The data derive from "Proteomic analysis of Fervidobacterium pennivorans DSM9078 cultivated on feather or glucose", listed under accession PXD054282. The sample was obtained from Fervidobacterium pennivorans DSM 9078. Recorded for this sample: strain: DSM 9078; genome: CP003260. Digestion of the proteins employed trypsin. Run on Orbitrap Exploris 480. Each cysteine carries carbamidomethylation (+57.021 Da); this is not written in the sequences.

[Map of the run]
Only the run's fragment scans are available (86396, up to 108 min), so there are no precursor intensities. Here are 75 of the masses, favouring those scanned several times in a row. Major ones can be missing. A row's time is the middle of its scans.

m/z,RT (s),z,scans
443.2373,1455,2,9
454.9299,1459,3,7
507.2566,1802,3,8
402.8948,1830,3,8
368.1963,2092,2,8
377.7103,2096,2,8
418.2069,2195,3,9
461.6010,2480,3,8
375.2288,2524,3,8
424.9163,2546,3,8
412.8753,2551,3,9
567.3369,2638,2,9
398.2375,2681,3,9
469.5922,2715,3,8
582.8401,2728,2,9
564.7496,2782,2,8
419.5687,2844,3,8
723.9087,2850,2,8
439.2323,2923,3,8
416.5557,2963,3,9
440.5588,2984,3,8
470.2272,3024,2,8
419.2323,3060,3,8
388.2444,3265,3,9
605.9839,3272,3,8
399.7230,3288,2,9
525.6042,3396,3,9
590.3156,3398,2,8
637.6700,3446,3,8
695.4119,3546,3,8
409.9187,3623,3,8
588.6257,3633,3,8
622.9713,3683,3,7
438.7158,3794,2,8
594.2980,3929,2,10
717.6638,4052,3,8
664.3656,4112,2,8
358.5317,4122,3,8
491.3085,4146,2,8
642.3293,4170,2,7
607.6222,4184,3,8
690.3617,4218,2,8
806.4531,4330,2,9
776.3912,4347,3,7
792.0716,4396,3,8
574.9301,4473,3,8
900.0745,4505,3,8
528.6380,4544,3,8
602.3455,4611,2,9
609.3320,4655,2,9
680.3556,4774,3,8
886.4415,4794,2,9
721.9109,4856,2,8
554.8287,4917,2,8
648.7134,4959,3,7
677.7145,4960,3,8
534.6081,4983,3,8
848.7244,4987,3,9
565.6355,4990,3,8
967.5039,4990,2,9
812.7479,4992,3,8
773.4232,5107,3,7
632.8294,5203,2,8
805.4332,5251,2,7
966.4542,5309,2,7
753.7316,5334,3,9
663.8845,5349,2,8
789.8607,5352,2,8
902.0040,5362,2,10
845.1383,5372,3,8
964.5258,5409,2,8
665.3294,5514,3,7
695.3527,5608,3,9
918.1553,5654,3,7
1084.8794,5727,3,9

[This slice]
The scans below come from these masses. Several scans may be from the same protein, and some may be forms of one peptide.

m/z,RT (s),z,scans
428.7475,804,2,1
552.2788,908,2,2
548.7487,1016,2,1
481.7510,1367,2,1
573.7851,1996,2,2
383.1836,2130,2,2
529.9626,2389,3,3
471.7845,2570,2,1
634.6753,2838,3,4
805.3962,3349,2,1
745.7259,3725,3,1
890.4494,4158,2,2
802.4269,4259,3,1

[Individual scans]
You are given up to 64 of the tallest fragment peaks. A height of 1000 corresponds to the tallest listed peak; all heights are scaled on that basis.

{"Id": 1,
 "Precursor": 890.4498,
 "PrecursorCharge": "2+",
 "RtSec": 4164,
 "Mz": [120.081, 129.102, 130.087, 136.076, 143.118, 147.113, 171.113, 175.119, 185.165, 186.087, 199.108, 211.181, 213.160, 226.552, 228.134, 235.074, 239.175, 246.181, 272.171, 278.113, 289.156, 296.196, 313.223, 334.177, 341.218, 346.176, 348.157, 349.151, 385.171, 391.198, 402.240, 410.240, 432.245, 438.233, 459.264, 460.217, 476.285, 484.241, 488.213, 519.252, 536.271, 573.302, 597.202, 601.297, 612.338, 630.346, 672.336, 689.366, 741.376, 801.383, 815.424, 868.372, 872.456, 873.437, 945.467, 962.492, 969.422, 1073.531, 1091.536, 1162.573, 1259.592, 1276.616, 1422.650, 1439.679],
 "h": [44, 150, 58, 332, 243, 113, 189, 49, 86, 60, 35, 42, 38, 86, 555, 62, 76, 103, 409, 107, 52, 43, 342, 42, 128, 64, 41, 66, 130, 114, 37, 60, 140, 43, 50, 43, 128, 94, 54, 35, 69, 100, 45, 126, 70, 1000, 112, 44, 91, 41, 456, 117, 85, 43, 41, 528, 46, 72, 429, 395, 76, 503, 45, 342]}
Peaks accounted for: 147.113 y1; 246.181 y2; 432.245 y4; 630.346 y6; 815.424 y8; 962.492 y9; 1091.536 y10; 1162.573 y11; 1276.616 y12; 1439.679 y13; 171.113 b2; 228.134 b3; 341.218 b4; 689.366 b7; 129.102 y1-H2O; 130.087 y1-NH3; 612.338 y6-H2O; 741.376 y7-NH3; 945.467 y9-NH3; 1073.531 y10-H2O; 1259.592 y12-NH3; 1422.650 y13-NH3; 601.297 b6-NH3; 672.336 b7-NH3; 801.383 b8-NH3; 143.118 a2; 313.223 a4; 186.087 int NA; 199.108 int PT; 278.113 int YN; 334.177 int GLY; 348.157 int AEF; 349.151 int YNA; 385.171 int PTGE; 391.198 int LYN; 484.241 int PTGEV; 120.081 immonium F; 136.076 immonium Y
Proposed peptide: GLGLYNAEFGQPTGEVK
Chance of being right: 0.99

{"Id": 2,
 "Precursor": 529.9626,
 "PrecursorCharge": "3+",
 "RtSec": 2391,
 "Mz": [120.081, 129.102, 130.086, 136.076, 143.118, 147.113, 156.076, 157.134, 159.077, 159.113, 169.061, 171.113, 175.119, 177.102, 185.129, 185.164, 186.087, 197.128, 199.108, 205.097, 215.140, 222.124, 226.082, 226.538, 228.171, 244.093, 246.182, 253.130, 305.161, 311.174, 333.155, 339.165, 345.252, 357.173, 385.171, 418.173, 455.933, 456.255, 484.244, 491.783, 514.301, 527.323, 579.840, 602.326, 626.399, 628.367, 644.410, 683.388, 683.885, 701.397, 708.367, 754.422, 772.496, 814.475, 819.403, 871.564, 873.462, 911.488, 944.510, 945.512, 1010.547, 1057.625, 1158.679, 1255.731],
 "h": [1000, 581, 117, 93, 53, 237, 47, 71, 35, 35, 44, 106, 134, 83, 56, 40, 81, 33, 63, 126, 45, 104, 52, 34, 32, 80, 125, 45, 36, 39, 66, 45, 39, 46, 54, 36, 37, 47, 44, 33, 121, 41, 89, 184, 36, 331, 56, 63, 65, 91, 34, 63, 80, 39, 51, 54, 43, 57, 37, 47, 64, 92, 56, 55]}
Peaks accounted for: 147.113 y1; 246.182 y2; 345.252 y3; 772.496 y7; 871.564 y8; 1057.625 y10; 1158.679 y11; 579.840 y11^2+; 1255.731 y12; 628.367 y12^2+; 205.097 b2; 333.155 b3; 129.102 y1-H2O; 130.086 y1-NH3; 228.171 y2-H2O; 683.388 y13-H2O^2+; 683.885 y13-NH3^2+; 177.102 a2; 305.161 a3; 143.118 int GI-CO; 159.077 int TG; 171.113 int GI; 186.087 int GQ; 199.108 int PT; 385.171 int PTGE; 484.244 int PTGEV; 120.081 immonium F
Proposed peptide: FGQPTGEVKEGIVVK
Chance of being right: 0.99

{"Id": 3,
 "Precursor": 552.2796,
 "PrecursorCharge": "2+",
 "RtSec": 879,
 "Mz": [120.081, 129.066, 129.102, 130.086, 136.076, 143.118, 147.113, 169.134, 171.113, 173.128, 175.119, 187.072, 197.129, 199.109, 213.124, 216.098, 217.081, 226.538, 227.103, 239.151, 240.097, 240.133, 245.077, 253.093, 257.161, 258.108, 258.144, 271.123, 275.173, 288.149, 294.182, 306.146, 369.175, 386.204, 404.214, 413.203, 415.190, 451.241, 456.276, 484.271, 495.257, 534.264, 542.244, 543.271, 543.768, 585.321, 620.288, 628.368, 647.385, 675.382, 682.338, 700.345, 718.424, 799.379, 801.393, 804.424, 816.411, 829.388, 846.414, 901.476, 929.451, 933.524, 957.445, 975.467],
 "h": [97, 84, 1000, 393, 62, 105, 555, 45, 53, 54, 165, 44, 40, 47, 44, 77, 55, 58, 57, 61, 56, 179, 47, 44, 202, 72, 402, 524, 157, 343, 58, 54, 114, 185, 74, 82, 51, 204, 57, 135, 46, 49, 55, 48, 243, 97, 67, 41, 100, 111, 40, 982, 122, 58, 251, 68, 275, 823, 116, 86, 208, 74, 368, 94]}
Peaks accounted for: 147.113 y1; 275.173 y2; 404.214 y3; 620.288 y5; 816.411 y7; 288.149 b2; 484.271 b4; 585.321 b5; 700.345 b6; 829.388 b7; 957.445 b8; 129.102 y1-H2O; 130.086 y1-NH3; 257.161 y2-H2O; 258.144 y2-NH3; 386.204 y3-H2O; 799.379 y7-NH3; 271.123 b2-NH3; 682.338 b6-H2O; 456.276 a4; 801.393 a7; 929.451 a8; 543.271 precursor-H2O^2+; 543.768 precursor-NH3^2+; 169.134 int PV-CO; 197.129 int PV; 217.081 int TD; 240.097 int EQ-H2O; 245.077 int DE; 258.108 int EQ; 413.203 int PVTD; 542.244 int PVTDE
Proposed peptide: MRPVTDEQK
Chance of being right: 0.99

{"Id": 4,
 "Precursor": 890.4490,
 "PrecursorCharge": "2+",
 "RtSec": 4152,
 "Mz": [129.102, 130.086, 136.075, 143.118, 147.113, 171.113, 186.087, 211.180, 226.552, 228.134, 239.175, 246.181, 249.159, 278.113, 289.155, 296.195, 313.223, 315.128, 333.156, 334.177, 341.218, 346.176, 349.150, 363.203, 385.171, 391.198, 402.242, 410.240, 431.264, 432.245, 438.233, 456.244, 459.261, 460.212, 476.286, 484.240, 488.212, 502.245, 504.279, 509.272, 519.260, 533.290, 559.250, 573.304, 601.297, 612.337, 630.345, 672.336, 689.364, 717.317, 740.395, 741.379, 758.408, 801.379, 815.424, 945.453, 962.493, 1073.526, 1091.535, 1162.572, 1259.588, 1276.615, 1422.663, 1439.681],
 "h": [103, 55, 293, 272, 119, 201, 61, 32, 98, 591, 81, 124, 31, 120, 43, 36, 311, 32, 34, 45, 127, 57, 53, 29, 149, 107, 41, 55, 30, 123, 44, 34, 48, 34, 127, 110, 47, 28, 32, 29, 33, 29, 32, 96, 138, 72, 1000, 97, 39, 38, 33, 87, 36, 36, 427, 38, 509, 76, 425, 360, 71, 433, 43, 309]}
The same precursor as scan 1 and at about the same time. Shared peaks include scan 1's y4, y6, y8, y9, y10, y11, y12 and y13.
Peaks accounted for: 147.113 y1; 246.181 y2; 432.245 y4; 533.290 y5; 630.345 y6; 758.408 y7; 815.424 y8; 962.493 y9; 1091.535 y10; 1162.572 y11; 1276.615 y12; 1439.681 y13; 171.113 b2; 228.134 b3; 341.218 b4; 504.279 b5; 689.364 b7; 129.102 y1-H2O; 130.086 y1-NH3; 612.337 y6-H2O; 740.395 y7-H2O; 741.379 y7-NH3; 1073.526 y10-H2O; 1259.588 y12-NH3; 1422.663 y13-NH3; 601.297 b6-NH3; 672.336 b7-NH3; 801.379 b8-NH3; 143.118 a2; 313.223 a4; 476.286 a5; 186.087 int NA; 278.113 int YN; 315.128 int NAE; 333.156 int FGQ; 334.177 int GLY; 349.150 int YNA; 385.171 int PTGE; 391.198 int LYN; 484.240 int PTGEV; 136.075 immonium Y
Proposed peptide: GLGLYNAEFGQPTGEVK
Chance of being right: 0.99

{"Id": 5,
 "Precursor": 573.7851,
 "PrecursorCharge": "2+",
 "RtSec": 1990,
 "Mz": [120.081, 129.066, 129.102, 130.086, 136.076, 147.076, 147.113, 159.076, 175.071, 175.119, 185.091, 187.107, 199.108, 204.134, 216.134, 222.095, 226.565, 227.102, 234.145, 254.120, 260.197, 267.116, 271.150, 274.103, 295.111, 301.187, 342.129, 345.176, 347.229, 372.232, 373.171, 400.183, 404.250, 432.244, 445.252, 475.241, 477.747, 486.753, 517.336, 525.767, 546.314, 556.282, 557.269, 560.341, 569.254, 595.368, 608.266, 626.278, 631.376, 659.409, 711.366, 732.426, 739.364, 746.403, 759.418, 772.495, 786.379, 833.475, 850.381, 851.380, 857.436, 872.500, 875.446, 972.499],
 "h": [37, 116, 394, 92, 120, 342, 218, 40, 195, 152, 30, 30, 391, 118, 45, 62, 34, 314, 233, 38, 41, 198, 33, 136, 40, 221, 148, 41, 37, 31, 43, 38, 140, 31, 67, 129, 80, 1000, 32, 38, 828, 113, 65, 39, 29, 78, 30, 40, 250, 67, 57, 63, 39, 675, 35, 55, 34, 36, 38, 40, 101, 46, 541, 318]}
Peaks accounted for: 147.113 y1; 234.145 y2; 347.229 y3; 404.250 y4; 517.336 y5; 631.376 y7; 746.403 y8; 875.446 y9; 972.499 y10; 486.753 y10^2+; 175.071 b2; 129.102 y1-H2O; 130.086 y1-NH3; 216.134 y2-H2O; 857.436 y9-H2O; 477.747 y10-H2O^2+; 147.076 a2; 185.091 int SP; 199.108 int PE-CO; 227.102 int PE; 342.129 int PED; 569.254 int PEDGGL
Proposed peptide: SSPEDGGLGLSK
Chance of being right: 0.99

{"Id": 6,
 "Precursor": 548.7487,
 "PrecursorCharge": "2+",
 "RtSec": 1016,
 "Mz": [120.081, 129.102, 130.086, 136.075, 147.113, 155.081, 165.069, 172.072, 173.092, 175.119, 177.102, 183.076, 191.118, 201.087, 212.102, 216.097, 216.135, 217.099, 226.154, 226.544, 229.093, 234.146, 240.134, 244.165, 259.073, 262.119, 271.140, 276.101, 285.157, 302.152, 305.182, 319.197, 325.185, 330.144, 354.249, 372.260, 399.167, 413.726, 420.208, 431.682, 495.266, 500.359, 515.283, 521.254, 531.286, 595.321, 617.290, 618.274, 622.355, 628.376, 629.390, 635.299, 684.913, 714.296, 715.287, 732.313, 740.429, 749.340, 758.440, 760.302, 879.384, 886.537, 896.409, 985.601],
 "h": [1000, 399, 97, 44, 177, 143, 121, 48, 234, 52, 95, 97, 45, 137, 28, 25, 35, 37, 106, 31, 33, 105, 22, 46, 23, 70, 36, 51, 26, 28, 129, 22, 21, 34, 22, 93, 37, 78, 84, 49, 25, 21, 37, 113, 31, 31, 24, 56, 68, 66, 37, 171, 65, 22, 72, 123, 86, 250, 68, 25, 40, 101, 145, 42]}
Peaks accounted for: 147.113 y1; 234.146 y2; 305.182 y3; 420.208 y4; 521.254 y5; 635.299 y6; 749.340 y7; 896.409 y8; 201.087 b2; 129.102 y1-H2O; 130.086 y1-NH3; 216.135 y2-H2O; 617.290 y6-H2O; 618.274 y6-NH3; 732.313 y7-NH3; 879.384 y8-NH3; 183.076 b2-H2O; 330.144 b3-H2O; 173.092 a2; 216.097 int NT; 229.093 int NN; 262.119 int FN; 120.081 immonium F
Proposed peptide: EAFNNTDASK
Chance of being right: 0.99
Probably co-isolated: M[Oxidation]QLGNVVKEEKPKK, 3+, precursor 548.64. Ions: 276.101 b2; 372.260 y3; 758.440 y6; 886.537 y7; 985.601 y8

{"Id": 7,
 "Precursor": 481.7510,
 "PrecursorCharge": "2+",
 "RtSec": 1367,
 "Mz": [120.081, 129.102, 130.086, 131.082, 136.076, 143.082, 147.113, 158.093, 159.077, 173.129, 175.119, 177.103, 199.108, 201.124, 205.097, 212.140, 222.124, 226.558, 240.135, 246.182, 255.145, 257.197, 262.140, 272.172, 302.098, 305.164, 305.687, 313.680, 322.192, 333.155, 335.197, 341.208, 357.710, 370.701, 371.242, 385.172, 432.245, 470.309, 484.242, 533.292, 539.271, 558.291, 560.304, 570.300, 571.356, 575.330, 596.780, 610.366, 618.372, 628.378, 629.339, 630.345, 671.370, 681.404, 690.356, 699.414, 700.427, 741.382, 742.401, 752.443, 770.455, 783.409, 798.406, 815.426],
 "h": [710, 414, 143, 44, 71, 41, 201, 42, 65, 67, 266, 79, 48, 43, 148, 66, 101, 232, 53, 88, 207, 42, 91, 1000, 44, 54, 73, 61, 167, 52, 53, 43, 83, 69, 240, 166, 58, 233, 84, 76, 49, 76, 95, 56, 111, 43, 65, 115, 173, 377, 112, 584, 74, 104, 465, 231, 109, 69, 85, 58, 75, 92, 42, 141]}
Relative to scan 2, the neutral mass is about 625.38 Da lighter. The peaks in common include scan 2's b2, b3, y1 and y2. Moved by the same mass: that scan's y10 to 432.245 (y4 here), y11 to 533.292 (y5 here), y12 to 630.345 (y6 here).
Peaks accounted for: 147.113 y1; 246.182 y2; 432.245 y4; 533.292 y5; 630.345 y6; 815.426 y8; 205.097 b2; 333.155 b3; 129.102 y1-H2O; 130.086 y1-NH3; 741.382 y7-NH3; 370.701 y7-H2O^2+; 798.406 y8-NH3; 177.103 a2; 305.164 a3; 385.172 int PTGE; 484.242 int PTGEV; 120.081 immonium F
Proposed peptide: FGQPTGEVK
Chance of being right: 0.99

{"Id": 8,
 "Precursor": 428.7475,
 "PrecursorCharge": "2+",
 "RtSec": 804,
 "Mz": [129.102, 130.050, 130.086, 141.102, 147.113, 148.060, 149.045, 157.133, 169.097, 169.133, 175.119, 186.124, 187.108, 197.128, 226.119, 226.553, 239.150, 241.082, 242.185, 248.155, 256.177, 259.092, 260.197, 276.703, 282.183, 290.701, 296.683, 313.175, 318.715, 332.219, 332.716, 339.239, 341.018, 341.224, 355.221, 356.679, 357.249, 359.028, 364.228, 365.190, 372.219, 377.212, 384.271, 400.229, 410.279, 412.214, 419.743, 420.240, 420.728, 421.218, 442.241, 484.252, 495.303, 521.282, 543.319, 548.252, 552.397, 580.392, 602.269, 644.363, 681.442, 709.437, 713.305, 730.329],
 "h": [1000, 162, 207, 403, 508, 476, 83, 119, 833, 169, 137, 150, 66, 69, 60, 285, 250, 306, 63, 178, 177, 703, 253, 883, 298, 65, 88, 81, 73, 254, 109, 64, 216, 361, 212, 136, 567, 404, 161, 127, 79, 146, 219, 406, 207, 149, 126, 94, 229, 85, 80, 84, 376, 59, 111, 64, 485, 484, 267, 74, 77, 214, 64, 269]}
Peaks accounted for: 148.060 y1; 256.177 b2; 384.271 b3; 580.392 b5; 290.701 b5^2+; 709.437 b6; 355.221 b6^2+; 130.050 y1-H2O; 259.092 y2-H2O; 239.150 b2-NH3; 552.397 a5; 681.442 a6; 419.743 precursor-H2O^2+
Proposed peptide: VRKPVEE
Chance of being right: 0.95

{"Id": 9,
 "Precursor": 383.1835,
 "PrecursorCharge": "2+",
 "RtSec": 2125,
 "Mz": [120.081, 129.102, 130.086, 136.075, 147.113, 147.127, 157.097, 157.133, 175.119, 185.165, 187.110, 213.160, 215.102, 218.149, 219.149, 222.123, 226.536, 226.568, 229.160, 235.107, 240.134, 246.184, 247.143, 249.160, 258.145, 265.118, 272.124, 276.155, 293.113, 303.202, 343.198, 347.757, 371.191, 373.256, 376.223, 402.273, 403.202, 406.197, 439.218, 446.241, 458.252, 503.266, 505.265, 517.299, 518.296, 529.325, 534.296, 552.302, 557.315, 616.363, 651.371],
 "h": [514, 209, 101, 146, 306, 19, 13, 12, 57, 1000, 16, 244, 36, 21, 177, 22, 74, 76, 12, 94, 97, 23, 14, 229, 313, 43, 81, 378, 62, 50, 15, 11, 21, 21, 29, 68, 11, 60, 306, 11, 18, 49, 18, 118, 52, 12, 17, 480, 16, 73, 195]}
Peaks accounted for: 147.113 y1; 218.149 y2; 446.241 y4; 503.266 y5; 129.102 y1-H2O; 130.086 y1-NH3; 235.107 a2; 120.081 immonium F
Proposed peptide: DFGPMAK
Chance of being right: 0.90

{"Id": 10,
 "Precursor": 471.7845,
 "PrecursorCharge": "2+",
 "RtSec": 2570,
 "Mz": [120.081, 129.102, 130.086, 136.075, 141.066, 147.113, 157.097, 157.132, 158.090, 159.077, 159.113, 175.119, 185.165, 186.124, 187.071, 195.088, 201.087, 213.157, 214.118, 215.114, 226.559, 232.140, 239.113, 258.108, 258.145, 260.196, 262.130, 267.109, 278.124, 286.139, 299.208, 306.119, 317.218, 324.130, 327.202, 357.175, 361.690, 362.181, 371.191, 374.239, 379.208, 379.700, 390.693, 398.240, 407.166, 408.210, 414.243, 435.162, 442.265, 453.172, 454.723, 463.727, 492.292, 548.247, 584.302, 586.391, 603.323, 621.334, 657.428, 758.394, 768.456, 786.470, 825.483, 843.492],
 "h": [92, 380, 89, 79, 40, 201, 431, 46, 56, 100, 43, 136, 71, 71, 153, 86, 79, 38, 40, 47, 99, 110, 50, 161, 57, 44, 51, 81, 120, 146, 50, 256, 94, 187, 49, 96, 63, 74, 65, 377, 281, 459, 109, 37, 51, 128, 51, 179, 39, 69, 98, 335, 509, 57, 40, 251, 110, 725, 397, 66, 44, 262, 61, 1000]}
Peaks accounted for: 147.113 y1; 260.196 y2; 317.218 y3; 374.239 y4; 586.391 y6; 657.428 y7; 786.470 y8; 843.492 y9; 157.097 b2; 286.139 b3; 357.175 b4; 130.086 y1-NH3; 299.208 y3-H2O; 768.456 y8-H2O; 825.483 y9-H2O; 129.102 a2; 258.145 a3; 214.118 int VGG; 258.108 int GEA; 327.202 int IVGG; 371.191 int GEAI
Proposed peptide: VGEAIVGGIK
Chance of being right: 0.99

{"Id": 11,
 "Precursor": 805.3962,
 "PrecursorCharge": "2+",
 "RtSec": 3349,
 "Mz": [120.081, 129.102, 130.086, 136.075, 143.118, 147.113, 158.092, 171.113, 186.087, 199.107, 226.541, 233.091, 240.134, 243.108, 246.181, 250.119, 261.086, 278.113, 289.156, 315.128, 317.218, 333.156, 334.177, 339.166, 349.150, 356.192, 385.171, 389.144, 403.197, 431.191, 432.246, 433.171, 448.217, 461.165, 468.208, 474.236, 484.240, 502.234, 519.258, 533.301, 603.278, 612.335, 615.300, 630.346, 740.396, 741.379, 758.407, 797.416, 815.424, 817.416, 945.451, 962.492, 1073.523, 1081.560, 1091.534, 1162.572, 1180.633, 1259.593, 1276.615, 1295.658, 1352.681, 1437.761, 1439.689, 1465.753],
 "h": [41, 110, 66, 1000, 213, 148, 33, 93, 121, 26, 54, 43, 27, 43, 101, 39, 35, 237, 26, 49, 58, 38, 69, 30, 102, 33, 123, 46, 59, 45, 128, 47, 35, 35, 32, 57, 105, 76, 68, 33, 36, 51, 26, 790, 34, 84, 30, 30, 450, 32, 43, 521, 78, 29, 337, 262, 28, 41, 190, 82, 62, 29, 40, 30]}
Against scan 4, the neutral mass is about 170.11 Da lighter. Shared peaks include scan 4's y6, y7, y8, y9, y10, y11, y12 and y13. Moved by the same mass: scan 4's b5 to 334.177 (b3 here), b7 to 519.258 (b5 here).
Peaks accounted for: 147.113 y1; 246.181 y2; 432.246 y4; 630.346 y6; 758.407 y7; 815.424 y8; 962.492 y9; 1091.534 y10; 1162.572 y11; 1276.615 y12; 1439.689 y13; 171.113 b2; 334.177 b3; 448.217 b4; 519.258 b5; 129.102 y1-H2O; 130.086 y1-NH3; 612.335 y6-H2O; 740.396 y7-H2O; 741.379 y7-NH3; 797.416 y8-H2O; 1073.523 y10-H2O; 1259.593 y12-NH3; 431.191 b4-NH3; 502.234 b5-NH3; 143.118 a2; 158.092 int NA-CO; 186.087 int NA; 199.107 int PT; 250.119 int YN-CO; 278.113 int YN; 315.128 int NAE; 333.156 int FGQ; 349.150 int YNA; 385.171 int PTGE; 484.240 int PTGEV; 120.081 immonium F; 136.075 immonium Y
Proposed peptide: GLYNAEFGQPTGEVK
Chance of being right: 0.99

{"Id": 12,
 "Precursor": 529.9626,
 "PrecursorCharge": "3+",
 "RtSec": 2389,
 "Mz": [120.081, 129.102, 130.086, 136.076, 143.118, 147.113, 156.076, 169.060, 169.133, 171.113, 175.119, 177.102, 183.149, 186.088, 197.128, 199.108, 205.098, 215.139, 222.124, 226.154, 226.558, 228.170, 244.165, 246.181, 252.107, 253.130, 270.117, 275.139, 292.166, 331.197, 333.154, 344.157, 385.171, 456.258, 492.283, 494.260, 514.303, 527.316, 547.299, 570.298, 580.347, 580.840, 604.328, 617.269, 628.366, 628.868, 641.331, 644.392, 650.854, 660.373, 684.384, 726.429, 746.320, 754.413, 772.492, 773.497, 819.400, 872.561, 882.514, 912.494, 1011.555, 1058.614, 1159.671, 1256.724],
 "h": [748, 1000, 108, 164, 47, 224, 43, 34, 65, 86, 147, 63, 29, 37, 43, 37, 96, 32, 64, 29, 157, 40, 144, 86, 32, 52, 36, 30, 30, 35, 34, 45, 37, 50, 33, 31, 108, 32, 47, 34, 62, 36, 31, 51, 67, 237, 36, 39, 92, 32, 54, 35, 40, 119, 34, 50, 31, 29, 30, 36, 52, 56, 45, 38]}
Same precursor as scan 2 and at about the same time. The peaks in common include scan 2's b2, b3, y1, y2, y7 and y12^2+.
Peaks accounted for: 147.113 y1; 246.181 y2; 644.392 y6; 772.492 y7; 628.366 y12^2+; 205.098 b2; 333.154 b3; 129.102 y1-H2O; 130.086 y1-NH3; 228.170 y2-H2O; 177.102 a2; 385.171 int PTGE; 120.081 immonium F
Proposed peptide: FGQPTGEVKEGIVVK
Chance of being right: 0.90

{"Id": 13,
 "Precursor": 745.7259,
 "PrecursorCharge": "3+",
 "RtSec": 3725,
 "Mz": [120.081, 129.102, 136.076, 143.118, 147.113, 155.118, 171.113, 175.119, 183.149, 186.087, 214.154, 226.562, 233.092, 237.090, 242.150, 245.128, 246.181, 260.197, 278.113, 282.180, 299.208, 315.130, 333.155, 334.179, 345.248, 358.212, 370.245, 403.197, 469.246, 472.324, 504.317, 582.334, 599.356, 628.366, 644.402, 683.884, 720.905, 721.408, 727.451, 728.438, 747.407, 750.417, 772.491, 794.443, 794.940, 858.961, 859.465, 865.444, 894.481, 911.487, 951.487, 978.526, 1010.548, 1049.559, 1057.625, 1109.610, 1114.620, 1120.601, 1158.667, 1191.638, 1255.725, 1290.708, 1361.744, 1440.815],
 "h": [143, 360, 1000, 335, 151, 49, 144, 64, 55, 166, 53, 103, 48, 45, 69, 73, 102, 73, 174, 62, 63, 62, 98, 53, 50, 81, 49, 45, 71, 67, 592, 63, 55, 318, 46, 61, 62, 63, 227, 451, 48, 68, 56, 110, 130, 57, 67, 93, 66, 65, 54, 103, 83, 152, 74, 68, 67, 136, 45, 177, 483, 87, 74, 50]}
Compared with scan 11, this peptide measures about 625.38 Da heavier. Recurring here: that scan's b2, b3, y1 and y2. Moved by the same mass: scan 11's y4 to 1057.625 (y10 here), y6 to 1255.725 (y12 here), y8 to 1440.815 (y14 here).
Peaks accounted for: 147.113 y1; 246.181 y2; 345.248 y3; 644.402 y6; 772.491 y7; 1057.625 y10; 1158.667 y11; 1255.725 y12; 628.366 y12^2+; 1440.815 y14; 720.905 y14^2+; 794.443 y15^2+; 858.961 y16^2+; 894.481 y17^2+; 171.113 b2; 334.179 b3; 129.102 y1-H2O; 683.884 y13-NH3^2+; 143.118 a2; 186.087 int NA; 278.113 int YN; 315.130 int NAE; 333.155 int FGQ; 120.081 immonium F; 136.076 immonium Y; 721.408 y14^2+ iso1; 794.940 y15^2+ iso1; 859.465 y16^2+ iso1
Proposed peptide: GLYNAEFGQPTGEVKEGIVVK
Chance of being right: 0.99

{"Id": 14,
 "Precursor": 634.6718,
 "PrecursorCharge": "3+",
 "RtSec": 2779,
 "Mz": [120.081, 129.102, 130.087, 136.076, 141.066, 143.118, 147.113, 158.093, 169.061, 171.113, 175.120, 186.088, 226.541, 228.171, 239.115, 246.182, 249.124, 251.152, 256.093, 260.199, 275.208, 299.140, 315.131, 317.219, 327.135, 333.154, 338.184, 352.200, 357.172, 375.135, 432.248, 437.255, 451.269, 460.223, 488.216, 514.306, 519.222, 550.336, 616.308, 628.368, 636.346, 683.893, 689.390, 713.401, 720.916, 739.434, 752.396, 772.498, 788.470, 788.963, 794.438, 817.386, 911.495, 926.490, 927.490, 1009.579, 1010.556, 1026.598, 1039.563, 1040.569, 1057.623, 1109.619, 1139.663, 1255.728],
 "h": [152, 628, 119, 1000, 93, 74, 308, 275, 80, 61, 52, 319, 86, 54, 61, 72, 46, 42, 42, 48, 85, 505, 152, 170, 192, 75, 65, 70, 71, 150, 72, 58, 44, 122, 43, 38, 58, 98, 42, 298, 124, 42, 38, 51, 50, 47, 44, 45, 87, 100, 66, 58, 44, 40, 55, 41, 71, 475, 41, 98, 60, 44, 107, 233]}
Relative to scan 2, this peptide measures about 314.13 Da heavier. Recurring here: scan 2's y1, y2, y7, y10, y12 and y12^2+. Shifted by that mass: that scan's b2 to 519.222 (b5 here).
Peaks accounted for: 147.113 y1; 246.182 y2; 772.498 y7; 1057.623 y10; 1255.728 y12; 628.368 y12^2+; 794.438 y15^2+; 186.088 b2; 315.131 b3; 519.222 b5; 129.102 y1-H2O; 130.087 y1-NH3; 228.171 y2-H2O; 169.061 b2-NH3; 158.093 a2; 333.154 int FGQ; 120.081 immonium F
Proposed peptide: NAEFGQPTGEVKEGIVVK
Chance of being right: 0.99

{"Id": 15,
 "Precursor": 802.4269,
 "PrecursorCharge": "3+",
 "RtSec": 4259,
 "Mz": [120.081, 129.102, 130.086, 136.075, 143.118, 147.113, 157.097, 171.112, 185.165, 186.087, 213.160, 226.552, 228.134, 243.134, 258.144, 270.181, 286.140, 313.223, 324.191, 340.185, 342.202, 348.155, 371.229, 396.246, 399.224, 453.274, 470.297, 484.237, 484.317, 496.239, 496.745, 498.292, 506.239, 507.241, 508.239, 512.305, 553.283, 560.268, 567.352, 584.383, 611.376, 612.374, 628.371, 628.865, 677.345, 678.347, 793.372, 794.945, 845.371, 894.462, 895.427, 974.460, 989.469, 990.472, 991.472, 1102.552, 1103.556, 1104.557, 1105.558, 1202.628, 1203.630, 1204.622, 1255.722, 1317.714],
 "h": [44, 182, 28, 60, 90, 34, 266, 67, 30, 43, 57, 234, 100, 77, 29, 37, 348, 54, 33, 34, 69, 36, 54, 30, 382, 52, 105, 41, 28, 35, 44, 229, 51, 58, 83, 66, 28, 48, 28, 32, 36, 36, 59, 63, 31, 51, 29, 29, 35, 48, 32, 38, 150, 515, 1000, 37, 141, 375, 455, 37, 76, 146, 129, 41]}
Relative to scan 13, the neutral mass is about 170.10 Da heavier. Shared peaks include that scan's b2, y1, y12 and y12^2+.
Peaks accounted for: 147.113 y1; 1255.722 y12; 628.371 y12^2+; 171.112 b2; 228.134 b3; 129.102 y1-H2O; 130.086 y1-NH3; 143.118 a2; 120.081 immonium F; 136.075 immonium Y
Proposed peptide: GLGLYNAEFGQPTGEVKEGIVVK
Chance of being right: 0.55

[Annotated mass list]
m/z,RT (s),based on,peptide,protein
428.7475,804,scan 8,VRKPVEE,Na+/H+ antiporter (H9UCK1)
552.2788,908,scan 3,MRPVTDEQK,Na+/H+ antiporter (H9UCK1)
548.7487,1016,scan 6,EAFNNTDASK,Na+/H+ antiporter (H9UCK1)
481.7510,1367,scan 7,FGQPTGEVK,Na+/H+ antiporter (H9UCK1)
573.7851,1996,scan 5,SSPEDGGLGLSK,Na+/H+ antiporter (H9UCK1)
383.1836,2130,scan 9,DFGPMAK,Na+/H+ antiporter (H9UCK1)
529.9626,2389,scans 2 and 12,FGQPTGEVKEGIVVK,Na+/H+ antiporter (H9UCK1)
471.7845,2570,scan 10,VGEAIVGGIK,Na+/H+ antiporter (H9UCK1)
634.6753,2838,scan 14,NAEFGQPTGEVKEGIVVK,Na+/H+ antiporter (H9UCK1)
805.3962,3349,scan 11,GLYNAEFGQPTGEVK,Na+/H+ antiporter (H9UCK1)
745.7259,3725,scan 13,GLYNAEFGQPTGEVKEGIVVK,Na+/H+ antiporter (H9UCK1)
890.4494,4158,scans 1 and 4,GLGLYNAEFGQPTGEVK,Na+/H+ antiporter (H9UCK1)
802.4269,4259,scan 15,GLGLYNAEFGQPTGEVKEGIVVK (uncertain),"Na+/H+ antiporter (H9UCK1), if the peptide is right"

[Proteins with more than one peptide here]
- Scans 1, 2, 3, 4, 5, 6, 7, 8, 9, 10, 11, 12, 13 and 14: 12 peptides of Na+/H+ antiporter (Ferpe_1143, H9UCK1). These scans cover residues 131-139, 215-221, 229-251, 302-311, 339-348, 369-380 and 531-537 of its 537 residues. Scan 15 may belong here too.